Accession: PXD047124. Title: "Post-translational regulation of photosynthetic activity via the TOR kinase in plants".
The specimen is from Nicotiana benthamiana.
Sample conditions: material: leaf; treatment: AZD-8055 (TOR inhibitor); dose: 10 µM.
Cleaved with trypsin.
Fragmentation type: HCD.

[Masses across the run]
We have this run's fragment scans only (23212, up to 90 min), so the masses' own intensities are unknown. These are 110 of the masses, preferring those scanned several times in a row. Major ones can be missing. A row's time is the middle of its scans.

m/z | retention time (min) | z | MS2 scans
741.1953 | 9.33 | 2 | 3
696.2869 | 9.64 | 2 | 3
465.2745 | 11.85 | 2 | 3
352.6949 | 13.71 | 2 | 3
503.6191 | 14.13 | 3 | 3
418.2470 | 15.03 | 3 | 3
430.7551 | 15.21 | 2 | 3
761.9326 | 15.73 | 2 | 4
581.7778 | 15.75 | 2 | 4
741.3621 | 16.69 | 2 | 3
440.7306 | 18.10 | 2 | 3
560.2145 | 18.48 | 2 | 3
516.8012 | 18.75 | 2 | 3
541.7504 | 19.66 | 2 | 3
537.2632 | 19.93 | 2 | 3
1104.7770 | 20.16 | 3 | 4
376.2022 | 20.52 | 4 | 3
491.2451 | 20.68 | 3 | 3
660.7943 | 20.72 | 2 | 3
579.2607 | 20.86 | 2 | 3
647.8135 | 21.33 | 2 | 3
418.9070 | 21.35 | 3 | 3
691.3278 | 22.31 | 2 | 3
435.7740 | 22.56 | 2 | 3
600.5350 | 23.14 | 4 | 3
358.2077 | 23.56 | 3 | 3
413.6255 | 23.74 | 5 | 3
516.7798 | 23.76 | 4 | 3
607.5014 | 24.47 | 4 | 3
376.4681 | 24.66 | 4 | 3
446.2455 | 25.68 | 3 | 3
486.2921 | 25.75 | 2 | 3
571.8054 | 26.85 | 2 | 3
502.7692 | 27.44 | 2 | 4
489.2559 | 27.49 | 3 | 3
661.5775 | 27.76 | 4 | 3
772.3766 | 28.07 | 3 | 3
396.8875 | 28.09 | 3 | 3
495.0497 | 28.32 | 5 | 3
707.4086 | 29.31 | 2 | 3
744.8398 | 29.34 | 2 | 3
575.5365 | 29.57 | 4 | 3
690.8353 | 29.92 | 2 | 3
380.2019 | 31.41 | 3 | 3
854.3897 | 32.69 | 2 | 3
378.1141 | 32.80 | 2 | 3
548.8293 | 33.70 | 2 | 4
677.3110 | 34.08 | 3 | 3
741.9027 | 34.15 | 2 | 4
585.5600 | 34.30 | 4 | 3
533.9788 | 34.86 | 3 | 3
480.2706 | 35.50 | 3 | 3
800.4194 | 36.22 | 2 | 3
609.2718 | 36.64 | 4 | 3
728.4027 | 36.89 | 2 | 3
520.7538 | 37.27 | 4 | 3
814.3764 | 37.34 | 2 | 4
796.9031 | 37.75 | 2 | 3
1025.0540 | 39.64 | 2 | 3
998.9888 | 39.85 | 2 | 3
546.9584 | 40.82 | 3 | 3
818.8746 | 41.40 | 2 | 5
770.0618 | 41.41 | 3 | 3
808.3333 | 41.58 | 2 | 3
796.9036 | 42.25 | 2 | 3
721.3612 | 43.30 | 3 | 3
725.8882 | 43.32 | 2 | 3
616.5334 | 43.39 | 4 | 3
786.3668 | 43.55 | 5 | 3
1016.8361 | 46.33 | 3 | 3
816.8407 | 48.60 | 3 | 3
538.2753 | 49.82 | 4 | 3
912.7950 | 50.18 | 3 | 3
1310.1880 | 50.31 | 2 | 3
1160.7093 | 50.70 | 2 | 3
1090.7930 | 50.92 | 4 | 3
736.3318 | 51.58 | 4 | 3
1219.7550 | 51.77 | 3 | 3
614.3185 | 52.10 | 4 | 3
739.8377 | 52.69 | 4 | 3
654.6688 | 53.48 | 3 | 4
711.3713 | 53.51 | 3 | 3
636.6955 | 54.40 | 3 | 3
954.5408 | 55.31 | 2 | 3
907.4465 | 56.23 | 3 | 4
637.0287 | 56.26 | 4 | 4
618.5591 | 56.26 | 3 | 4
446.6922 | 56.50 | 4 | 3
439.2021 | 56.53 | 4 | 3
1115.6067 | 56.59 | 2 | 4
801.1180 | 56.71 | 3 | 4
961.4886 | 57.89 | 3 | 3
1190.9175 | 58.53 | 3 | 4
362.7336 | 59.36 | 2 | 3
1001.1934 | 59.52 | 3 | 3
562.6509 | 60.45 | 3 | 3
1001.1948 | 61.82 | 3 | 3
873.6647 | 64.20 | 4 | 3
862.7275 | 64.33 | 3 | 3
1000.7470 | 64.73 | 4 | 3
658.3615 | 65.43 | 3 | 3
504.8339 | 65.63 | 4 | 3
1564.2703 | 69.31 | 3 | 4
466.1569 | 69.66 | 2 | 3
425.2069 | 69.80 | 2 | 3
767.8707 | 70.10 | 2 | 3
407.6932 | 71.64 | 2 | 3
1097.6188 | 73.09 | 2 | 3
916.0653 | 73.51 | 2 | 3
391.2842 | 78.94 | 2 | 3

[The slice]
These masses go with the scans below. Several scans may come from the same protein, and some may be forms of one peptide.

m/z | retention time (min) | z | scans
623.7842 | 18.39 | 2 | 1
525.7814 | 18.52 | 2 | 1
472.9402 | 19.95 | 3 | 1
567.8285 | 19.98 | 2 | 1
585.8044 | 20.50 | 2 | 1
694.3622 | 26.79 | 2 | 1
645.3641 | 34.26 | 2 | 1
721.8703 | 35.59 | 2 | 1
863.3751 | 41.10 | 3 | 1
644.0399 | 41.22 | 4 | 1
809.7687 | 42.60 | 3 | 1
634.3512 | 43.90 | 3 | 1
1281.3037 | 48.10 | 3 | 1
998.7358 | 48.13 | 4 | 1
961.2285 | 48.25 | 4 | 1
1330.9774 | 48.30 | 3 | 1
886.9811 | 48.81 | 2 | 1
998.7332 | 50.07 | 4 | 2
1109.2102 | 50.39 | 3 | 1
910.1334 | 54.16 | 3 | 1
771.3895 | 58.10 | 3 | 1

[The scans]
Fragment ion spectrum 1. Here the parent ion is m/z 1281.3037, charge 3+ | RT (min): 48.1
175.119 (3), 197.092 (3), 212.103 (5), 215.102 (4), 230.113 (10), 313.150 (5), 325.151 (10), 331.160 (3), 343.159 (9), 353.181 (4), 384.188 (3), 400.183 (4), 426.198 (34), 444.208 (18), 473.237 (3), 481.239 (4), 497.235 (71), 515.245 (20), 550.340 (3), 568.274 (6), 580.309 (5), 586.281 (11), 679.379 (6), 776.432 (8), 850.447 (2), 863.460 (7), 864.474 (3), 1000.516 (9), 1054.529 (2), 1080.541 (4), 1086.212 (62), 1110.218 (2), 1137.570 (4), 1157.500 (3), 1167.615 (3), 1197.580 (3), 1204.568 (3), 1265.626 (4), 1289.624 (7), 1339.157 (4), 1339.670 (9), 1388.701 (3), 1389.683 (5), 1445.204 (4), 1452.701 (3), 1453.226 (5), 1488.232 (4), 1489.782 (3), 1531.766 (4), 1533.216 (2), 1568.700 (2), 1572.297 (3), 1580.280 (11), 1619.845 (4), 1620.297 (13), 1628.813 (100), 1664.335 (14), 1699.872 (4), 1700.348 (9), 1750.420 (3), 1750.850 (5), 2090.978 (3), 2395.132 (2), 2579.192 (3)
Peptide: [+42.0106]-ATQTAAPPSAQVVGNAFVEQYYQIQHHSPELVYR, probability 99%
From: Ras GTPase-activating protein-binding protein 2 (LOC104216214, A0A1U7VHZ2, Nicotiana sylvestris)
Fragment ions:
ion	m/z
y1	175.119
b2-H2O	197.092
TQ-H2O internal	212.103
b2	215.102
TQ internal	230.113
TQT-H2O internal	313.150
b3-H2O	325.151
TQT internal	331.160
b3	343.159
APPS internal	353.181
PSAQ internal	384.188
b4-H2O	426.198
b4	444.208
PPSAQ internal	481.239
b5-H2O	497.235
b5	515.245
y4	550.340
b6-H2O	568.274
PPSAQV internal	580.309
b6	586.281
y5	679.379
y6	776.432
y7	863.460
y8	1000.516
y9	1137.570
y10	1265.626
y21++	1289.624
y22++	1339.157
y22++ iso1	1339.670
y23++	1388.701
y24++	1452.701
y25++	1488.232
y26++	1531.766
y27++	1580.280
y28-NH3++	1620.297
y28++	1628.813
y29++	1664.335
y30++	1699.872

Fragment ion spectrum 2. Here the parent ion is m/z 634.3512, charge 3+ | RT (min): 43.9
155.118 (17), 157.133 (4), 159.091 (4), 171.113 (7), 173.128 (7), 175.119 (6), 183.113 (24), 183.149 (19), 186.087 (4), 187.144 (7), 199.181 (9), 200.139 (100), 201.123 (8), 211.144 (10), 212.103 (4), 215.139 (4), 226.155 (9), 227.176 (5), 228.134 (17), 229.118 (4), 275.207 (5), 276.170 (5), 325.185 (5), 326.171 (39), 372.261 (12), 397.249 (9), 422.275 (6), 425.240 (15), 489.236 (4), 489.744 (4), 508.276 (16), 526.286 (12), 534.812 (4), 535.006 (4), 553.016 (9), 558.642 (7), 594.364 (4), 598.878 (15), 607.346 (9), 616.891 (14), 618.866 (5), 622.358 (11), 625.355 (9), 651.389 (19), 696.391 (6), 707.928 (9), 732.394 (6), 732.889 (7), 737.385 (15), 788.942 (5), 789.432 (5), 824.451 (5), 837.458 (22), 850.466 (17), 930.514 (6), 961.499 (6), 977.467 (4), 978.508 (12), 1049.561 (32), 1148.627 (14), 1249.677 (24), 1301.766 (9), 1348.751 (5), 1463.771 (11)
Peptide: NLPLDVTVAQLDAEFKK, probability 99%
From: Ras GTPase-activating protein-binding protein 2 (LOC104216214, A0A1U7VHZ2, Nicotiana sylvestris)
Fragment ions:
ion	m/z
VA internal	171.113
VT-CO internal	173.128
VT-H2O internal	183.113
LP-CO internal	183.149
a2	200.139
VT internal	201.123
LP internal	211.144
b2	228.134
LD internal	229.118
y2	275.207
FK internal	276.170
b3	325.185
PLD internal	326.171
y3	422.275
PLDV internal	425.240
PLDVT internal	526.286
y15+++	558.642
y5	622.358
PLDVTV internal	625.355
y13++	732.394
y6	737.385
y14++	788.942
y15++	837.458
y7	850.466
y8-NH3	961.499
y9	1049.561
y10	1148.627
y11	1249.677
y12	1348.751
y13	1463.771

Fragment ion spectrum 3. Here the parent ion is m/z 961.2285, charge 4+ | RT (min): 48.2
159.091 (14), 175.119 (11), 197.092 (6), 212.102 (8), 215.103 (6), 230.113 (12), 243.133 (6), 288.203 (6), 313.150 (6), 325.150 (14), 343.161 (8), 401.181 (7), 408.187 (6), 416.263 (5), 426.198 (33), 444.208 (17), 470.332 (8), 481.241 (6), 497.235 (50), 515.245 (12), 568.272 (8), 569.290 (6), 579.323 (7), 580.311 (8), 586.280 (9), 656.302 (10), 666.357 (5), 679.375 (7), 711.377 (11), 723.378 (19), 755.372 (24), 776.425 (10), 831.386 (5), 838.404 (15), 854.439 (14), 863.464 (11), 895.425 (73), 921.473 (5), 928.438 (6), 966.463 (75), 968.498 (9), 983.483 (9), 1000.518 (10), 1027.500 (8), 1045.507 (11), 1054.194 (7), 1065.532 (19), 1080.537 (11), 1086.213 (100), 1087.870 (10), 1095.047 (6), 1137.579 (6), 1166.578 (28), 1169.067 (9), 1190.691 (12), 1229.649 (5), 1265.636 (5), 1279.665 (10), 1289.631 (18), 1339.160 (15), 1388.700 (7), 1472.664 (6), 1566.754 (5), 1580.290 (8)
Same neutral mass as scan 1, in a different charge state and at about the same time. The peaks in common include scan 1's y7, y8, y9, y10, y21++, y22++, y23++ and y27++.
Peptide: [+42.0106]-ATQTAAPPSAQVVGNAFVEQYYQIQHHSPELVYR, probability 99%
From: Ras GTPase-activating protein-binding protein 2 (LOC104216214, A0A1U7VHZ2, Nicotiana sylvestris)
Fragment ions:
ion	m/z
y1	175.119
b2-H2O	197.092
TQ-H2O internal	212.102
b2	215.103
TQ internal	230.113
EL internal	243.133
b3-H2O	325.150
b3	343.161
b4-H2O	426.198
b4	444.208
PPSAQ internal	481.241
b5-H2O	497.235
b5	515.245
b6-H2O	568.272
y9++	569.290
PPSAQV internal	580.311
b6	586.280
y5	679.375
y6	776.425
y7	863.464
y8-NH3	983.483
y8	1000.518
y16++	1045.507
y28+++	1086.213
y17++	1095.047
y9	1137.579
y10	1265.636
y21++	1289.631
y22++	1339.160
y23++	1388.700
y27++	1580.290

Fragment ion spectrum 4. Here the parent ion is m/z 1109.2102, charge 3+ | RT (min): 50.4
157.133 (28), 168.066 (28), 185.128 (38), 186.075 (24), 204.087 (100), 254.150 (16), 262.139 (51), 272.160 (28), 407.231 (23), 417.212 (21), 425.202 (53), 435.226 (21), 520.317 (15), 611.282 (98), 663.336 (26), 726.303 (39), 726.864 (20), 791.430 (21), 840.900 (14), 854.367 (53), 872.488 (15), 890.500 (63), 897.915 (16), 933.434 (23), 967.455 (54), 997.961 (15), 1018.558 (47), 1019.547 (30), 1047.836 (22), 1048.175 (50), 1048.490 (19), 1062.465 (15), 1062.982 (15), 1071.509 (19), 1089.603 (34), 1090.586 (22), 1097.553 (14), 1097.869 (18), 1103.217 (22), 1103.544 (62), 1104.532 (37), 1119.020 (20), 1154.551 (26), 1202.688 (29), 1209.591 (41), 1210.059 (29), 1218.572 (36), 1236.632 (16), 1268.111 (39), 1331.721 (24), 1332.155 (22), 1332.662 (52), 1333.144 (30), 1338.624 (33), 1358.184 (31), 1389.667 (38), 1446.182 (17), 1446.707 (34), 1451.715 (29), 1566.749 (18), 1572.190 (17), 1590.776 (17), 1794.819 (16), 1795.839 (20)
Peptide: LASYLDKVQALEEANNDLENKIQDWYDK, probability 99%
From: Keratin, type I cytoskeletal 9 (KRT9, P35527, Homo sapiens) (or a close relative), a common contaminant
Fragment ions:
ion	m/z
a2	157.133
b2	185.128
b3-H2O	254.150
y2	262.139
b3	272.160
a4	407.231
b4-H2O	417.212
y3	425.202
b4	435.226
y4	611.282
b6	663.336
y5	726.303
b7	791.430
y13++	840.900
y6	854.367
b8-H2O	872.488
b8	890.500
y14++	897.915
y15++	933.434
y7	967.455
y16++	997.961
b9	1018.558
y26+++	1047.836
y26+++ iso1	1048.175
y17++	1062.465
b10	1089.603
p-H2O+++	1103.217
p-NH3+++	1103.544
y18++	1119.020
y19++	1154.551
b11	1202.688
y9	1209.591
y20-NH3++	1210.059
y20++	1218.572
b22++	1236.632
y21++	1268.111
b12	1331.721
y22++	1332.155
y22++ iso1	1332.662
y10	1338.624
b24++	1358.184
y23++	1389.667
y24++	1446.182
y11	1451.715
y12	1566.749
y14	1794.819

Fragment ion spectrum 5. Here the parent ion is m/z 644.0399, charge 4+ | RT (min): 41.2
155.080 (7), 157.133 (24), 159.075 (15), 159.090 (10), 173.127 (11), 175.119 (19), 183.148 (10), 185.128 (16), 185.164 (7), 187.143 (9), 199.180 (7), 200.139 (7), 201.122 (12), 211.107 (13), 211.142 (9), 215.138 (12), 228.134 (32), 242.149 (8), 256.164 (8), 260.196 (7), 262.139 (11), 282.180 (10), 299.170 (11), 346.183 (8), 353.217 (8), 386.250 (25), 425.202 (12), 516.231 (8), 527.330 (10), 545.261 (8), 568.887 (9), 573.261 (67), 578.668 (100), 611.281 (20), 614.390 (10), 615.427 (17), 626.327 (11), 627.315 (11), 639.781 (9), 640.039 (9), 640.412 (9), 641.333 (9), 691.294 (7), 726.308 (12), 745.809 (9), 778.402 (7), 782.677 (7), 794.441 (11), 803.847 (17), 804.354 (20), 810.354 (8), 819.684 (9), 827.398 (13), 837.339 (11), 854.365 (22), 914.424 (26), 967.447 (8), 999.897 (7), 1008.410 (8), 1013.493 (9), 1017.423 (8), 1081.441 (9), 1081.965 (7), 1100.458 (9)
Peptide: VQALEEANNDLENKIQDWYDK with a calcium ion in place of two protons (+37.947 Da); the site is not settled, probability 40%
From: Keratin, type I cytoskeletal 9 (KRT9, P35527, Homo sapiens) (or a close relative), a common contaminant, if the peptide is right
Fragment ions:
ion	m/z
immonium W	159.090
a2	200.139
b2-NH3	211.107
b2	228.134
y2	262.139
b3	299.170
y3	425.202
y4	611.281
p-NH3++++	639.781
y5	726.308
y19+++	782.677
b14++	803.847
b14++ iso1	804.354
y6-NH3	837.339
y6	854.365
y7	967.447
y17++	1081.441

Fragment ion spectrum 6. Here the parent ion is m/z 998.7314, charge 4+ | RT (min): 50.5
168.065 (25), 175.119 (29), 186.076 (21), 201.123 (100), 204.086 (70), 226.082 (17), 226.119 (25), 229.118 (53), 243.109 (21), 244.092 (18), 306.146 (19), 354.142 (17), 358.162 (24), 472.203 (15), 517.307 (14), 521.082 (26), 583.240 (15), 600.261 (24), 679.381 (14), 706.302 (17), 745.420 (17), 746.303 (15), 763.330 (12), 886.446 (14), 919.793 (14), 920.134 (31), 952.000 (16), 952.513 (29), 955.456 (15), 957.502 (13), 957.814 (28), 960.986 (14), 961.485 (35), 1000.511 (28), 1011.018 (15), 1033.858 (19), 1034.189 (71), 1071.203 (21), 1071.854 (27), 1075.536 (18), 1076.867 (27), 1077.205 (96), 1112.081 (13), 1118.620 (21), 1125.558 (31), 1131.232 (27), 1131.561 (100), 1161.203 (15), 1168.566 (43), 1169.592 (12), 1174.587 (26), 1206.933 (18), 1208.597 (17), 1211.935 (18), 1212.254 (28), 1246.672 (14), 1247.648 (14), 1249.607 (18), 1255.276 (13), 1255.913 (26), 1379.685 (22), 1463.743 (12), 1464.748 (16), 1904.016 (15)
Peptide: DIENQYETQITQIEHEVSSSGQ[+0.9840]EVQSSAKEVTQLR, probability 60% / DIENQYETQITQIEHEVSSSGQEVQ[+0.9840]SSAKEVTQLR, probability 30%
Positional isomers that this scan does not fully resolve.
From: Keratin, type I cytoskeletal 9 (KRT9, P35527, Homo sapiens) (or a close relative), a common contaminant
Fragment ions for the first candidate:
ion	m/z
y1	175.119
a2	201.123
EN-H2O internal	226.082
b2	229.118
NQ internal	243.109
EN internal	244.092
b3	358.162
b4	472.203
y4	517.307
b5-NH3	583.240
b5	600.261
y6	745.420
b6-NH3	746.303
b6	763.330
y24+++	886.446
y25+++	920.134
y26+++	957.814
y18++	961.485
y27+++	1000.511
y19++	1011.018
y28+++	1034.189
y20++	1075.536
y29+++	1077.205
y10	1118.620
y30+++	1131.561
y22++	1208.597
y32+++	1212.254
y11	1246.672
y33+++	1255.276
y25++	1379.685

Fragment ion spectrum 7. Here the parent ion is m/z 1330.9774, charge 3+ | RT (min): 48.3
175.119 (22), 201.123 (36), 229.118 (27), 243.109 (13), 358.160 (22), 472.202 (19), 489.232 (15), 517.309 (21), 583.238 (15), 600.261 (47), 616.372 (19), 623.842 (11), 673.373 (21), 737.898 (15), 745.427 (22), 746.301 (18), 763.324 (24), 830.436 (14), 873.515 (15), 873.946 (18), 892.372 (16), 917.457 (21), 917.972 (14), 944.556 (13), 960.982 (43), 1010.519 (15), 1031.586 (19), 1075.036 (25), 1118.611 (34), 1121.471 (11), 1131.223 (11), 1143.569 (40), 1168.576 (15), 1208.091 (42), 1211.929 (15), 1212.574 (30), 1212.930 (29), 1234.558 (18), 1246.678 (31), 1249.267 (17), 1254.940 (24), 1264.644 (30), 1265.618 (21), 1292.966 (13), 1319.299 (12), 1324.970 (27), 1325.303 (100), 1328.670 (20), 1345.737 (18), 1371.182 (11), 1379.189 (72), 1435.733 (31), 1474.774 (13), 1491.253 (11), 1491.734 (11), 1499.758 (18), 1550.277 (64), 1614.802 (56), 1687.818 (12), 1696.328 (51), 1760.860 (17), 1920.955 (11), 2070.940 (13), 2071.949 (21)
Peptide: DIENQYETQITQIEHEVSSSGQEVQSSAKEVTQLR, probability 99%
From: Keratin, type I cytoskeletal 9 (KRT9, P35527, Homo sapiens) (or a close relative), a common contaminant
Fragment ions:
ion	m/z
y1	175.119
a2	201.123
b2	229.118
NQ internal	243.109
b3	358.160
b4	472.202
y4	517.309
b5-NH3	583.238
b5	600.261
y5	616.372
y11++	623.842
y12++	673.373
y13++	737.898
y6	745.427
b6-NH3	746.301
b6	763.324
y15++	830.436
y7	873.515
y16++	873.946
b7	892.372
y17++	917.457
y8	944.556
y18++	960.982
y19++	1010.519
y9	1031.586
y20++	1075.036
y10	1118.611
b9	1121.471
y21++	1143.569
y22++	1208.091
y32+++	1211.929
b10	1234.558
y11	1246.678
y33+++	1254.940
y23++	1264.644
p-H2O+++	1324.970
p-NH3+++	1325.303
y24++	1328.670
y12	1345.737
y25++	1379.189
y26++	1435.733
y13	1474.774
y27-NH3++	1491.253
y27++	1499.758
y28++	1550.277
y29++	1614.802
y30-NH3++	1687.818
y30++	1696.328
y18	1920.955
b17	2070.940
b17 iso1	2071.949

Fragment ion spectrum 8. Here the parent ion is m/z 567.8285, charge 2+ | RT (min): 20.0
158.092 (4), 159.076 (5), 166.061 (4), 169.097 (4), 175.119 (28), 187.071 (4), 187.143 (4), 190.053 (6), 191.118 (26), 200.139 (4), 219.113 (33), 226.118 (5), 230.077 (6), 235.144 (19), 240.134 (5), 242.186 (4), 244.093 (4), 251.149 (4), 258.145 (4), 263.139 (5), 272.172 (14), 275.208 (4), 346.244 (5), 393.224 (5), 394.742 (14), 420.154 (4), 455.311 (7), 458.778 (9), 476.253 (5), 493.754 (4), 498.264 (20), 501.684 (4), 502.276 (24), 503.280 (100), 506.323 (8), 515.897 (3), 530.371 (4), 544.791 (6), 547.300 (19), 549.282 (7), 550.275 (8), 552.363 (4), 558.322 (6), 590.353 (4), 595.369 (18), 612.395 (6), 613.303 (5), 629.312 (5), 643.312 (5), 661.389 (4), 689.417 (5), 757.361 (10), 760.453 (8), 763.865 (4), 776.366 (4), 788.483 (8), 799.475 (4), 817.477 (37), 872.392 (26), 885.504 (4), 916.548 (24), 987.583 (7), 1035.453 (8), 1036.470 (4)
Peptide: FAVGTEAIAKK, probability 99%
From: Phosphoglycerate kinase, chloroplastic (Q42961, Nicotiana tabacum)
Fragment ions:
ion	m/z
a2	191.118
b2	219.113
VGT-H2O internal	240.134
VGT internal	258.145
y2	275.208
y3	346.244
y9++	458.778
b5	476.253
y5	530.371
y7	760.453
y8-H2O	799.475
y8	817.477
y9	916.548
y10	987.583

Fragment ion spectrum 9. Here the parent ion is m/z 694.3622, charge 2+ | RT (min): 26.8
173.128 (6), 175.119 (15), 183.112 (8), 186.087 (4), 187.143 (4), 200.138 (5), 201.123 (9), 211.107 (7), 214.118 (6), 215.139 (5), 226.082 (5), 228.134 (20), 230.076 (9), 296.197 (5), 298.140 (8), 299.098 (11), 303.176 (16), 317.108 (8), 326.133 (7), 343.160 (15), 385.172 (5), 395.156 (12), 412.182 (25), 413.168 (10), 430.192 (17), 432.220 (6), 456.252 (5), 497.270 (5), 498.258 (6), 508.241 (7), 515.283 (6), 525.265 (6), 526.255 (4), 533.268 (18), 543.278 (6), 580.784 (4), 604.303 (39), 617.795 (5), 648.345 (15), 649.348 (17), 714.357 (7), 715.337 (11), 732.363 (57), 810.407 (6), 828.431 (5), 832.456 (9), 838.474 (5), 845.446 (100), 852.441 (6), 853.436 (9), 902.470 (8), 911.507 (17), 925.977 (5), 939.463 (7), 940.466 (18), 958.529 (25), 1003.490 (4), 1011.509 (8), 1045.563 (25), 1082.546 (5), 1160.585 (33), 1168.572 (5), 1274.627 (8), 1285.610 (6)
Peptide: no confident match

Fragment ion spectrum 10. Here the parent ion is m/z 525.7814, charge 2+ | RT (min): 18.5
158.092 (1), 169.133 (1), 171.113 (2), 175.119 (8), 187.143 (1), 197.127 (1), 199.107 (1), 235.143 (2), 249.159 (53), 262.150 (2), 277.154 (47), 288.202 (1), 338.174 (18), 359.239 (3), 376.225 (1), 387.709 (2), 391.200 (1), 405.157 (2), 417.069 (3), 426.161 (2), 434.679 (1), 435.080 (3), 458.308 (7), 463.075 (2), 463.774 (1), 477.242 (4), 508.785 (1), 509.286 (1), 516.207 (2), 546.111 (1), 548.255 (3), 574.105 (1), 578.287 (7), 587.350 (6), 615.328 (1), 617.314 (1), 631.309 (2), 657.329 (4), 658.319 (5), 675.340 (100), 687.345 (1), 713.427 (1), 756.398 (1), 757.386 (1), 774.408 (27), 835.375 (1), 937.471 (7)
Peptide: IYVPTNTSR, probability 99%
From: Ras GTPase-activating protein-binding protein 2 (LOC104216214, A0A1U7VHZ2, Nicotiana sylvestris)
Fragment ions:
ion	m/z
y1-NH3	158.092
VP-CO internal	169.133
PT-CO internal	171.113
y1	175.119
VP internal	197.127
PT internal	199.107
a2	249.159
y2	262.150
b2	277.154
y6++	338.174
b3	376.225
y7++	387.709
y4	477.242
y5	578.287
y6-H2O	657.329
y6-NH3	658.319
y6	675.340
y7-H2O	756.398
y7-NH3	757.386
y7	774.408
y8	937.471

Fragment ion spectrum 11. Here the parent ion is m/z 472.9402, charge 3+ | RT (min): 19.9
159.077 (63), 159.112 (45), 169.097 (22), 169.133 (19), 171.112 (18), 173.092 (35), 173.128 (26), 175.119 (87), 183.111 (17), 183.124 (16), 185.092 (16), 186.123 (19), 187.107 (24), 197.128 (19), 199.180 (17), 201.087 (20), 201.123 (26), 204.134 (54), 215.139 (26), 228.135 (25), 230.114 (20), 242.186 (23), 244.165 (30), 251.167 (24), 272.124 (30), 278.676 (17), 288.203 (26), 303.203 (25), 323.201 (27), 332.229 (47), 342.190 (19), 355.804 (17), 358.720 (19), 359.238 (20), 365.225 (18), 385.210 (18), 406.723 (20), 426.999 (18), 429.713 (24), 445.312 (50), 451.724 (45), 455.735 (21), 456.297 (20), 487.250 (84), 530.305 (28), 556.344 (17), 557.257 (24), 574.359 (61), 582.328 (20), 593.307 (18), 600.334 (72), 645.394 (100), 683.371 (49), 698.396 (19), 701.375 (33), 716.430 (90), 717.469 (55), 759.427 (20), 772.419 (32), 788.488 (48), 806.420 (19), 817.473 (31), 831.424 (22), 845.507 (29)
Peptide: KSVGDLTAAELKGK, probability 99%
From: Phosphoglycerate kinase, chloroplastic (Q42961, Nicotiana tabacum)
Fragment ions:
ion	m/z
TA internal	173.092
y2-H2O	186.123
y2-NH3	187.107
LT-H2O internal	197.128
AE internal	201.087
y2	204.134
LT internal	215.139
LK internal	242.186
VGD internal	272.124
y5-H2O++	278.676
y6++	323.201
y3	332.229
b7-H2O++	342.190
y7++	358.720
VGDL internal	385.210
y4	445.312
b5	487.250
y5-H2O	556.344
y5	574.359
b6-H2O	582.328
b6	600.334
y6	645.394
b7-H2O	683.371
b7	701.375
y7	716.430
b8	772.419
y8	817.473
Likely also present: TGASTLIVGK (2+), giving b2 159.077, b3 230.114, y3 303.203, y8 788.488, y9 845.507

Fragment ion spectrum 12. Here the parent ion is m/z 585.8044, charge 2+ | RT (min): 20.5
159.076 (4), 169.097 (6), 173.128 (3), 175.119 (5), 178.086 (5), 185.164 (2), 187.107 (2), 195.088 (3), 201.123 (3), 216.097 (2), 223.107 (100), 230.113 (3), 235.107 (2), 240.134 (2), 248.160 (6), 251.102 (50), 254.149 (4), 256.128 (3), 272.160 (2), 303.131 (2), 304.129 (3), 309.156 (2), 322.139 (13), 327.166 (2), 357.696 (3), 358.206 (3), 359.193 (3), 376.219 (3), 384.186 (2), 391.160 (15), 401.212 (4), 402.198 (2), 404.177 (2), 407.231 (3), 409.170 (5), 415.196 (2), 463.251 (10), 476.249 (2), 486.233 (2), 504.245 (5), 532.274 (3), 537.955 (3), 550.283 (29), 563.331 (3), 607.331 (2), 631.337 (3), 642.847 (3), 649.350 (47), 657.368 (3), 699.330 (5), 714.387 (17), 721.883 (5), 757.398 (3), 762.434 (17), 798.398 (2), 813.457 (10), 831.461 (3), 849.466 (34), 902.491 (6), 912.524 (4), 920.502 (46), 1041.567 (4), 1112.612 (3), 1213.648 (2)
Peptide: SYASIVSSQTK, probability 99%
From: Ras GTPase-activating protein-binding protein 2 (LOC104216214, A0A1U7VHZ2, Nicotiana sylvestris)
Fragment ions:
ion	m/z
AS internal	159.076
VS-H2O internal	169.097
SI-CO internal	173.128
VS internal	187.107
SI internal	201.123
SQ internal	216.097
a2	223.107
QT internal	230.113
YA internal	235.107
y2	248.160
b2	251.102
ASI-H2O internal	254.149
ASI internal	272.160
SSQ internal	303.131
b3-H2O	304.129
b3	322.139
y3-H2O	358.206
y3-NH3	359.193
y3	376.219
b4-H2O	391.160
VSSQ internal	402.198
SSQT internal	404.177
b4	409.170
y4	463.251
b5-H2O	504.245
y5-H2O	532.274
y5	550.283
y6-H2O	631.337
y6	649.350
y7	762.434
y8-H2O	831.461
y8	849.466
y9-H2O	902.491
y9	920.502

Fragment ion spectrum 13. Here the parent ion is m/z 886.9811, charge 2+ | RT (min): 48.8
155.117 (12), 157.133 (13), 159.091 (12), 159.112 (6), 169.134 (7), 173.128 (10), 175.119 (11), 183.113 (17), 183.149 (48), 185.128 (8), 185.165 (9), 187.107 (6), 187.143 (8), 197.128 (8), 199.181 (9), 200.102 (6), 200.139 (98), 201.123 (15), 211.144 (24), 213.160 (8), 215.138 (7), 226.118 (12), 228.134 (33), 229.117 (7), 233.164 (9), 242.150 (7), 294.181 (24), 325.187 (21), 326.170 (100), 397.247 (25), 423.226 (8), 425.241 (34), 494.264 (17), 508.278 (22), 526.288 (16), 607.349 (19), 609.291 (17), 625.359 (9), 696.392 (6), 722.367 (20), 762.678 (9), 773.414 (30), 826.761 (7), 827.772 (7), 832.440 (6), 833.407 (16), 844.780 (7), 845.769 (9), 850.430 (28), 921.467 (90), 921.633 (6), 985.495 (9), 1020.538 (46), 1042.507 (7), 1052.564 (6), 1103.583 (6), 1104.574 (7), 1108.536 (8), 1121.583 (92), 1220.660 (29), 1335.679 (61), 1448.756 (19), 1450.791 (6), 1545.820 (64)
Compared with scan 2, this peptide measures about 128.08 Da lighter. Shared peaks include that scan's b2 and b3. Moved by the same mass: that scan's y5 to 494.264 (y4 here), y6 to 609.291 (y5 here), y7 to 722.367 (y6 here), y9 to 921.467 (y8 here), y10 to 1020.538 (y9 here).
Peptide: NLPLDVTVAQLDAEFK, probability 90%
From: Ras GTPase-activating protein-binding protein 2 (LOC104216214, A0A1U7VHZ2, Nicotiana sylvestris)
Fragment ions:
ion	m/z
VT-CO internal	173.128
VT-H2O internal	183.113
LP-CO internal	183.149
AQ internal	200.102
a2	200.139
VT internal	201.123
LP internal	211.144
b2	228.134
LD internal	229.117
QL internal	242.150
y2	294.181
b3	325.187
PLD internal	326.170
y3	423.226
PLDV internal	425.241
y4	494.264
PLDVT internal	526.288
y5	609.291
PLDVTV internal	625.359
y6	722.367
y14++	773.414
y7-NH3	833.407
y7	850.430
y8	921.467
y9	1020.538
y10-H2O	1103.583
y10-NH3	1104.574
y10	1121.583
y11	1220.660
y12	1335.679
y13	1448.756
y14	1545.820

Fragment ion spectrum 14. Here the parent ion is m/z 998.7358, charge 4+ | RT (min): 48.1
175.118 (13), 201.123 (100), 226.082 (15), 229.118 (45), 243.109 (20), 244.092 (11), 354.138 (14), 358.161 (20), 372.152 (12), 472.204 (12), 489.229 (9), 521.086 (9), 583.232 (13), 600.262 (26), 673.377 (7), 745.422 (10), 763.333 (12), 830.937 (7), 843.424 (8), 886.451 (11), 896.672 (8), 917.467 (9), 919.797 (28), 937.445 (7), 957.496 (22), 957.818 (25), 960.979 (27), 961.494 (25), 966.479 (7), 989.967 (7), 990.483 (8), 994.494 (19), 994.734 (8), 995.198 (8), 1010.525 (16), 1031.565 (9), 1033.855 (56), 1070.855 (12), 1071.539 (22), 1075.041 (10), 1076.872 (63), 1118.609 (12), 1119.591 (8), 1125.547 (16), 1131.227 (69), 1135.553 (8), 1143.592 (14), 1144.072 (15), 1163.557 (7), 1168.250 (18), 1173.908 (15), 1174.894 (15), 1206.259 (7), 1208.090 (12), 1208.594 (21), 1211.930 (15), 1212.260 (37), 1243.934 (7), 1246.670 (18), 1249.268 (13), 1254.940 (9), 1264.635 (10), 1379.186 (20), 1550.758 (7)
Peptide: DIENQYETQITQIEHEVSSSGQEVQSSAKEVTQLR isolated at M+1, probability 85%
From: Keratin, type I cytoskeletal 9 (KRT9, P35527, Homo sapiens) (or a close relative), a common contaminant
Fragment ions:
ion	m/z
y1	175.118
a2	201.123
EN-H2O internal	226.082
b2	229.118
NQ internal	243.109
EN internal	244.092
ENQ-H2O internal	354.138
b3	358.161
ENQ internal	372.152
b4	472.204
b5-NH3	583.232
b5	600.262
y12++	673.377
y6	745.422
b6	763.333
y23+++	843.424
y17++	917.467
y25+++	919.797
y26+++	957.496
y18++	960.979
y19++	1010.525
y28+++	1033.855
y20++	1075.041
y29+++	1076.872
y10	1118.609
y30+++	1131.227
y31+++	1173.908
y22++	1208.090
y22++ iso1	1208.594
y32+++	1211.930
y32+++ iso1	1212.260
y11	1246.670
y33+++	1254.940
y23++	1264.635
y25++	1379.186

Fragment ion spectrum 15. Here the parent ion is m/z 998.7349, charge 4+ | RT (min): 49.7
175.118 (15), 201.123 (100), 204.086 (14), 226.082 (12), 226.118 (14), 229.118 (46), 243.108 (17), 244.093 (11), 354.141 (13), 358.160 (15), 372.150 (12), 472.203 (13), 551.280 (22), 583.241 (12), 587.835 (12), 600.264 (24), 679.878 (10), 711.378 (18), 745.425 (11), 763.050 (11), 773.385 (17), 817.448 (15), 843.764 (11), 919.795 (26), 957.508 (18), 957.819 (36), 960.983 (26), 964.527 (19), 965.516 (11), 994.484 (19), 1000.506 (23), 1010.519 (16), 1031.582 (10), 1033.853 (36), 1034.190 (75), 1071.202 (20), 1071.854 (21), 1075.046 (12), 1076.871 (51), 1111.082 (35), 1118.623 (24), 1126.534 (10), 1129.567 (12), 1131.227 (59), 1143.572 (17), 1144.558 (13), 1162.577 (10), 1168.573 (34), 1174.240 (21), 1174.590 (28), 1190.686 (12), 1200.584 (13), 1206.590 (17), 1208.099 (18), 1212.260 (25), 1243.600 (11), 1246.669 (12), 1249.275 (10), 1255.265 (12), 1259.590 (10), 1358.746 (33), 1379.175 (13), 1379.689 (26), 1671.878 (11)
Peptide: DIENQYETQITQIEHEVSSSGQEVQSSAKEVTQLR isolated at M+1, probability 85%
From: Keratin, type I cytoskeletal 9 (KRT9, P35527, Homo sapiens) (or a close relative), a common contaminant
Fragment ions:
ion	m/z
y1	175.118
a2	201.123
EN-H2O internal	226.082
b2	229.118
NQ internal	243.108
EN internal	244.093
ENQ-H2O internal	354.141
b3	358.160
ENQ internal	372.150
b4	472.203
b5-NH3	583.241
b5	600.264
y6	745.425
y25+++	919.795
y18++	960.983
y19++	1010.519
y9	1031.582
y28+++	1033.853
y28+++ iso1	1034.190
y20++	1075.046
y29+++	1076.871
y10	1118.623
y30+++	1131.227
y21++	1143.572
y22++	1208.099
y11	1246.669
y25++	1379.175
y25++ iso1	1379.689

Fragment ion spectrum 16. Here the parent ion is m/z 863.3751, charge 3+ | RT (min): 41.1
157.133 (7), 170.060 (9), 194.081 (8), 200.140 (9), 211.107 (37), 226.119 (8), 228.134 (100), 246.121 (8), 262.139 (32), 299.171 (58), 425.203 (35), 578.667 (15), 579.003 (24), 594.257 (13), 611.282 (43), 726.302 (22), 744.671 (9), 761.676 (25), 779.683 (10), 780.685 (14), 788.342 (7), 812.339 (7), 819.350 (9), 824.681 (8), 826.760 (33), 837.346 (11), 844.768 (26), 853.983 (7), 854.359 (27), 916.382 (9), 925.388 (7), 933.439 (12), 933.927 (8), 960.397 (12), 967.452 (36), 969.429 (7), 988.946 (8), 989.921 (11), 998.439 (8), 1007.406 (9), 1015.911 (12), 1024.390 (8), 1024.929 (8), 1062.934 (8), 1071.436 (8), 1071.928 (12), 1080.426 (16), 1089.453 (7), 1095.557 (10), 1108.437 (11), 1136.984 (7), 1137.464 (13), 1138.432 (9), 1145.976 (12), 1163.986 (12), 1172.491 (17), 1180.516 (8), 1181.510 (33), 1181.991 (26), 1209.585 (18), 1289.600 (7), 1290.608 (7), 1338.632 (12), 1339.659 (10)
Relative to scan 4, the neutral mass is about 737.51 Da lighter. Recurring here: that scan's y3, y4, y5, y6, y7, y9, y10 and y15++.
Peptide: VQALEEANNDLENKIQDWYDK + an iron(III) ion in place of three protons (+52.911 Da) (site open), probability 90%
From: Keratin, type I cytoskeletal 9 (KRT9, P35527, Homo sapiens) (or a close relative), a common contaminant
Fragment ions:
ion	m/z
a2	200.140
b2-NH3	211.107
b2	228.134
y2	262.139
b3	299.171
y3	425.203
y4-NH3	594.257
y4	611.282
y5	726.302
y6-NH3	837.346
y6	854.359
y15++	933.439
y7	967.452
y16-H2O++	988.946
y17-NH3++	1080.426
b19++	1163.986
y19-NH3++	1172.491
y9	1209.585
y10	1338.632

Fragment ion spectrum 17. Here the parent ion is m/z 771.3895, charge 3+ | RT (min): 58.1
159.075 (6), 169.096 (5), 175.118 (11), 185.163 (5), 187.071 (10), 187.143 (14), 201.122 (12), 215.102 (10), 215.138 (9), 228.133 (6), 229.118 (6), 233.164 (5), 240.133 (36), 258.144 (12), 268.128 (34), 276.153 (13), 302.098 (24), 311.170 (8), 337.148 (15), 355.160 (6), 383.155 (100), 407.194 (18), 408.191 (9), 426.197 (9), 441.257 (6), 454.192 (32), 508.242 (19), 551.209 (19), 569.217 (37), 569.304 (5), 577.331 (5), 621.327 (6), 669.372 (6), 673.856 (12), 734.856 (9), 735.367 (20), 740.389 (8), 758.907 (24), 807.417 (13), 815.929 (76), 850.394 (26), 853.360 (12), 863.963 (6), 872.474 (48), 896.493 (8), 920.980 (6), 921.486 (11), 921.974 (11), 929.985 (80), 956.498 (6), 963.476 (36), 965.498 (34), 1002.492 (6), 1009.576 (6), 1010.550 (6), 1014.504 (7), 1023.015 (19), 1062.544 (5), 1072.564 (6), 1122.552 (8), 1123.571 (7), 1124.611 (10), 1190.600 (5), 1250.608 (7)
Peptide: [-17.0265]-QGVDADINGLRQVLDNLTMEK, probability 99%
From: Keratin, type I cytoskeletal 9 (KRT9, P35527, Homo sapiens) (or a close relative), a common contaminant
Fragment ions:
ion	m/z
DA-CO internal	159.075
DA internal	187.071
LT-CO internal	187.143
DI-CO internal	201.122
VD internal	215.102
LT internal	215.138
IN internal	228.133
DI internal	229.118
a3	240.133
y2-H2O	258.144
b3	268.128
y2	276.153
DAD internal	302.098
a4	355.160
b4	383.155
y3	407.194
a5	426.197
NGLR internal	441.257
b5	454.192
y4	508.242
b6-H2O	551.209
b6	569.217
y5	621.327
y11++	673.856
y6	735.367
y13++	758.907
y14-NH3++	807.417
y14++	815.929
y7	850.394
b9	853.360
y15-NH3++	863.963
y15++	872.474
y16-H2O++	920.980
y16-H2O++ iso1	921.486
y16++	929.985
y17-H2O++	956.498
y8	963.476
y17++	965.498
y18-NH3++	1014.504
y18++	1023.015
y9	1062.544
b11	1122.552
y10	1190.600
b12	1250.608

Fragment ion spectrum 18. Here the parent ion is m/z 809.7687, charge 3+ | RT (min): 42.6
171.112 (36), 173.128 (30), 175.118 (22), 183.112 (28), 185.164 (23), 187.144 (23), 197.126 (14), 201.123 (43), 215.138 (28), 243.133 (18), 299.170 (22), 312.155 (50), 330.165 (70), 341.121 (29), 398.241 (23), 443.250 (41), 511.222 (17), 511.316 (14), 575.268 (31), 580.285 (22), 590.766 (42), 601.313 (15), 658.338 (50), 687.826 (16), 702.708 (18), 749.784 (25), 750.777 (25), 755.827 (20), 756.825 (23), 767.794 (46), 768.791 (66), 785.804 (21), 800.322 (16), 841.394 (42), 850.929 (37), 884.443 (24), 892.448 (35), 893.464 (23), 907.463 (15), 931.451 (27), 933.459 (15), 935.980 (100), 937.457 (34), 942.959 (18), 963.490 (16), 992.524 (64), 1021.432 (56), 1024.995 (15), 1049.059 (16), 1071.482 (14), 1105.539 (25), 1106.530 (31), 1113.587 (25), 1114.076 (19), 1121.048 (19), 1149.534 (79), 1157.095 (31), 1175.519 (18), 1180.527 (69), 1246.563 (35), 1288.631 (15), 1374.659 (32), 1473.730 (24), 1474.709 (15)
Peptide: LSELLGIQVVKAEDC[+57.0215]IGPEVEK isolated at M+1, probability 99%
From: a variant or close relative of Phosphoglycerate kinase, chloroplastic (Q42961, Nicotiana tabacum)
Fragment ions:
ion	m/z
a2	173.128
b2-H2O	183.112
b2	201.123
GIQ internal	299.170
b3-H2O	312.155
b3	330.165
GIQV internal	398.241
b4	443.250
y5	601.313
y6	658.338
y12++	687.826
y15++	850.929
y16++	907.463
y8	931.451
y17++	935.980
y18++	992.524
y19++	1049.059
y20++	1113.587
y21++	1157.095
y10	1175.519
y11	1246.563
y12	1374.659
y13	1473.730

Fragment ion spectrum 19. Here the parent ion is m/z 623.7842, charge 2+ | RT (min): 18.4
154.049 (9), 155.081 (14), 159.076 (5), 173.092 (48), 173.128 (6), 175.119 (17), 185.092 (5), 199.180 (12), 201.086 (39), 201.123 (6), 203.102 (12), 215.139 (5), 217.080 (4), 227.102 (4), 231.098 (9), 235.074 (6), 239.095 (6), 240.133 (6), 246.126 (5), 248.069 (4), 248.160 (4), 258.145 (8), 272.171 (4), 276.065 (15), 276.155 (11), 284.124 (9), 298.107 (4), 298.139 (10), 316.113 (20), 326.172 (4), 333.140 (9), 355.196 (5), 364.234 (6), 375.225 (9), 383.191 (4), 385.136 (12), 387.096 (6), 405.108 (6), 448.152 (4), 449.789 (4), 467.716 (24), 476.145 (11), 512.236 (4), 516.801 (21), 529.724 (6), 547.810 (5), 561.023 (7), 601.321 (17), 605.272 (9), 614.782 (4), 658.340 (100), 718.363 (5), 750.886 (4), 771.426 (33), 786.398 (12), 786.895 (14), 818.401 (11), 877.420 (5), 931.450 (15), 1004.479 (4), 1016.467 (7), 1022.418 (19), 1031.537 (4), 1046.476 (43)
Peptide: AEDC[+57.0215]IGPEVEK, probability 99%
From: a variant or close relative of Phosphoglycerate kinase, chloroplastic (Q42961, Nicotiana tabacum)
Fragment ions:
ion	m/z
GP internal	155.081
a2	173.092
b2	201.086
PE internal	227.102
DC[+57.0215]-CO internal	248.069
y2-H2O	258.145
DC[+57.0215] internal	276.065
y2	276.155
GPE internal	284.124
b3-H2O	298.107
b3	316.113
PEV internal	326.172
y3	375.225
GPEV internal	383.191
EDC[+57.0215]-H2O internal	387.096
EDC[+57.0215] internal	405.108
a4	448.152
b4	476.145
y5	601.321
p-H2O++	614.782
y6	658.340
y7	771.426
y8	931.450
y9	1046.476

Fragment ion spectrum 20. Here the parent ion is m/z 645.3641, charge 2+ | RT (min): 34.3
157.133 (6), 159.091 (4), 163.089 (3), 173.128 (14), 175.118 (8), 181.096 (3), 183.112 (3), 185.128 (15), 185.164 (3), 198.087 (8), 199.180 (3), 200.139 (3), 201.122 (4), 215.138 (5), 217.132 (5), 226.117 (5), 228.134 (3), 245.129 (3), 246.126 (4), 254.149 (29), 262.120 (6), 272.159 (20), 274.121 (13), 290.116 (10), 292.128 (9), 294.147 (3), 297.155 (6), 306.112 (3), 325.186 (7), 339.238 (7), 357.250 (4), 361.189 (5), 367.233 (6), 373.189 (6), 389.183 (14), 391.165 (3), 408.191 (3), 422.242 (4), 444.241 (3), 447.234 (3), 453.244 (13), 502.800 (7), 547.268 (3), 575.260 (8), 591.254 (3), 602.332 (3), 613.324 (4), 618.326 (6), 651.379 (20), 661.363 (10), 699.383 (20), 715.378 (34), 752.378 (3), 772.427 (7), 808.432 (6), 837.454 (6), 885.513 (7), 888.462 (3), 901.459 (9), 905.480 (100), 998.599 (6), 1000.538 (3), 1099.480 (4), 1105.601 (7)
Peptide: LASIPFTIQSGR, probability 99%
From: non-specific serine/threonine protein kinase (LOC104239802, A0A1U7XLI5, Nicotiana sylvestris)
Fragment ions:
ion	m/z
a2	157.133
SI-CO internal	173.128
y1	175.118
SI-H2O internal	183.112
b2	185.128
SI internal	201.122
TI internal	215.138
PF-CO internal	217.132
PF internal	245.129
b3-H2O	254.149
b3	272.159
b4-H2O	367.233
y8-H2O++	444.241
y4	447.234
y8++	453.244
y6	661.363
y7	808.432
y8-NH3	888.462
y8	905.480
y10	1105.601

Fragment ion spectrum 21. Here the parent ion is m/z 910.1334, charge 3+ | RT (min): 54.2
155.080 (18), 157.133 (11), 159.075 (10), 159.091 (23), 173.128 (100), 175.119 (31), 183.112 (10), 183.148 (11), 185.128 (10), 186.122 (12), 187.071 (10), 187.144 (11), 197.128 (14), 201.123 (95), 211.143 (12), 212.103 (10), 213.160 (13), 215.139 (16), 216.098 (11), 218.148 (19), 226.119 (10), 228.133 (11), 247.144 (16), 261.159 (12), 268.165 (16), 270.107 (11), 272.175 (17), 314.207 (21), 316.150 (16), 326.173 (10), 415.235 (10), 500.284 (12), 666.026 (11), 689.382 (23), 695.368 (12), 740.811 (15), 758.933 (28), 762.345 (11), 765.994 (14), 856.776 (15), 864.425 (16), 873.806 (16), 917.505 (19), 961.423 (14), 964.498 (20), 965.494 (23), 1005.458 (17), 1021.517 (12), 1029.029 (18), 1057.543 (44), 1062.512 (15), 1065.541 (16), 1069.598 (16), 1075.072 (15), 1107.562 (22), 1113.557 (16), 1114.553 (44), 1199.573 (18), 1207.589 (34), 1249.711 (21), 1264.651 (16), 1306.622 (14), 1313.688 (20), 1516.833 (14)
Peptide: TVIWNGPMGVFEFDKFAVGTEAIAK isolated at M+1, probability 90%
From: Phosphoglycerate kinase, chloroplastic (Q42961, Nicotiana tabacum)
Fragment ions:
ion	m/z
immonium W	159.091
a2	173.128
b2-H2O	183.112
b2	201.123
y2	218.148
AVG internal	228.133
b3	314.207
b4	500.284
y7	689.382
y19++	1029.029
y20++	1057.543
y21++	1114.553
y22++	1207.589
y24++	1313.688

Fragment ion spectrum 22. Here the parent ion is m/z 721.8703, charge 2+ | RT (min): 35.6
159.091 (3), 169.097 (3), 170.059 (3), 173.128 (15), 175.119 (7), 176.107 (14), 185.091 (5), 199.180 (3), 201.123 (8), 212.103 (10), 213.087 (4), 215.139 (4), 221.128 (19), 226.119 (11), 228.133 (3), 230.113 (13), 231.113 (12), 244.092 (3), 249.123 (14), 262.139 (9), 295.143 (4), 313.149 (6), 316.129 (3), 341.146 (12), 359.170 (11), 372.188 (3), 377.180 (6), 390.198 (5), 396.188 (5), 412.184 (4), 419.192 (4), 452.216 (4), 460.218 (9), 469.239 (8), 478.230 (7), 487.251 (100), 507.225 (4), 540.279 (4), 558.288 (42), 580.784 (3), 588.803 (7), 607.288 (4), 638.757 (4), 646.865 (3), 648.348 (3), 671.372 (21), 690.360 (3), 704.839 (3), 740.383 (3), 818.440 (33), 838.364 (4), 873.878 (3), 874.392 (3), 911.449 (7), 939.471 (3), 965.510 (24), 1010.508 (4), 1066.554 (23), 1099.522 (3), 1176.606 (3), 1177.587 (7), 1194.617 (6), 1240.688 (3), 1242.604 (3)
Peptide: FTQTFFLAPQDK, probability 99%
From: Ras GTPase-activating protein-binding protein 2 (LOC104216214, A0A1U7VHZ2, Nicotiana sylvestris)
Fragment ions:
ion	m/z
AP internal	169.097
TQ-H2O internal	212.103
a2	221.128
PQ internal	226.119
TQ internal	230.113
b2-H2O	231.113
QD internal	244.092
b2	249.123
y2	262.139
FF internal	295.143
PQD internal	341.146
b3-H2O	359.170
y3-H2O	372.188
b3	377.180
y3	390.198
TFF internal	396.188
APQD internal	412.184
b4-H2O	460.218
y4-H2O	469.239
b4	478.230
y4	487.251
y5-H2O	540.279
y5	558.288
y10-H2O++	588.803
b5-H2O	607.288
y6	671.372
y7	818.440
y8	965.510
y9	1066.554
y10-H2O	1176.606
y10-NH3	1177.587
y10	1194.617

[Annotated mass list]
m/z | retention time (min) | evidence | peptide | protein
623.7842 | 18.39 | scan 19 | AEDC[+57.0215]IGPEVEK | a variant or close relative of Phosphoglycerate kinase, chloroplastic (Q42961)
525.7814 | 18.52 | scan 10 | IYVPTNTSR | Ras GTPase-activating protein-binding protein 2 (A0A1U7VHZ2)
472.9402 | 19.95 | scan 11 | KSVGDLTAAELKGK | Phosphoglycerate kinase, chloroplastic (Q42961)
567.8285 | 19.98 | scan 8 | FAVGTEAIAKK | Phosphoglycerate kinase, chloroplastic (Q42961)
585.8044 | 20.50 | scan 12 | SYASIVSSQTK | Ras GTPase-activating protein-binding protein 2 (A0A1U7VHZ2)
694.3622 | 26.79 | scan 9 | unassigned | -
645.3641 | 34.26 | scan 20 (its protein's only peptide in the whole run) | LASIPFTIQSGR | non-specific serine/threonine protein kinase (A0A1U7XLI5) (rests on one peptide)
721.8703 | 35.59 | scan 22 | FTQTFFLAPQDK | Ras GTPase-activating protein-binding protein 2 (A0A1U7VHZ2)
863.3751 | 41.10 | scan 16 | VQALEEANNDLENKIQDWYDK + an iron(III) ion in place of three protons (+52.911 Da) (site open) | KRT9 of Homo sapiens (or a close relative), a contaminant
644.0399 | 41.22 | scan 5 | VQALEEANNDLENKIQDWYDK + a calcium ion in place of two protons (+37.947 Da) (site open) (only a guess) | KRT9 of Homo sapiens (or a close relative), a contaminant, if the peptide is right
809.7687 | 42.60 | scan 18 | LSELLGIQVVKAEDC[+57.0215]IGPEVEK isolated at M+1 | a variant or close relative of Phosphoglycerate kinase, chloroplastic (Q42961)
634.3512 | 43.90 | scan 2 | NLPLDVTVAQLDAEFKK | Ras GTPase-activating protein-binding protein 2 (A0A1U7VHZ2)
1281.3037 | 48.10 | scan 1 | [+42.0106]-ATQTAAPPSAQVVGNAFVEQYYQIQHHSPELVYR | Ras GTPase-activating protein-binding protein 2 (A0A1U7VHZ2)
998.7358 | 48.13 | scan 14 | DIENQYETQITQIEHEVSSSGQEVQSSAKEVTQLR isolated at M+1 | KRT9 of Homo sapiens (or a close relative), a contaminant
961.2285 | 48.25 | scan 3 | [+42.0106]-ATQTAAPPSAQVVGNAFVEQYYQIQHHSPELVYR | Ras GTPase-activating protein-binding protein 2 (A0A1U7VHZ2)
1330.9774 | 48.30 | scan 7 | DIENQYETQITQIEHEVSSSGQEVQSSAKEVTQLR | KRT9 of Homo sapiens (or a close relative), a contaminant
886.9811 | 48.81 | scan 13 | NLPLDVTVAQLDAEFK | Ras GTPase-activating protein-binding protein 2 (A0A1U7VHZ2)
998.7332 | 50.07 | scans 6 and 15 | DIENQYETQITQIEHEVSSSGQEVQSSAKEVTQLR isolated at M+1 | KRT9 of Homo sapiens (or a close relative), a contaminant
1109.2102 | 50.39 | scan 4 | LASYLDKVQALEEANNDLENKIQDWYDK | KRT9 of Homo sapiens (or a close relative), a contaminant
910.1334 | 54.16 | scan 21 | TVIWNGPMGVFEFDKFAVGTEAIAK isolated at M+1 | Phosphoglycerate kinase, chloroplastic (Q42961)
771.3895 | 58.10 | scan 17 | [-17.0265]-QGVDADINGLRQVLDNLTMEK | KRT9 of Homo sapiens (or a close relative), a contaminant

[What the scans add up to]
- Scans 1, 2, 3, 10, 12, 13 and 22: 6 peptides of Ras GTPase-activating protein-binding protein 2 (LOC104216214, A0A1U7VHZ2, Nicotiana sylvestris). These scans cover residues 2-35, 108-119, 234-244, 250-258 and 310-326 of its 461 residues.
- Scans 4, 6, 7, 14, 15, 16 and 17: 4 peptides of Keratin, type I cytoskeletal 9 (KRT9, P35527, Homo sapiens), a common contaminant. These scans cover residues 164-191, 251-271 and 340-374 of its 623 residues. Scan 5 may belong here too.
- Scans 8, 11, 18, 19 and 21: 5 peptides of Phosphoglycerate kinase, chloroplastic (Q42961, Nicotiana tabacum) or of its close relatives.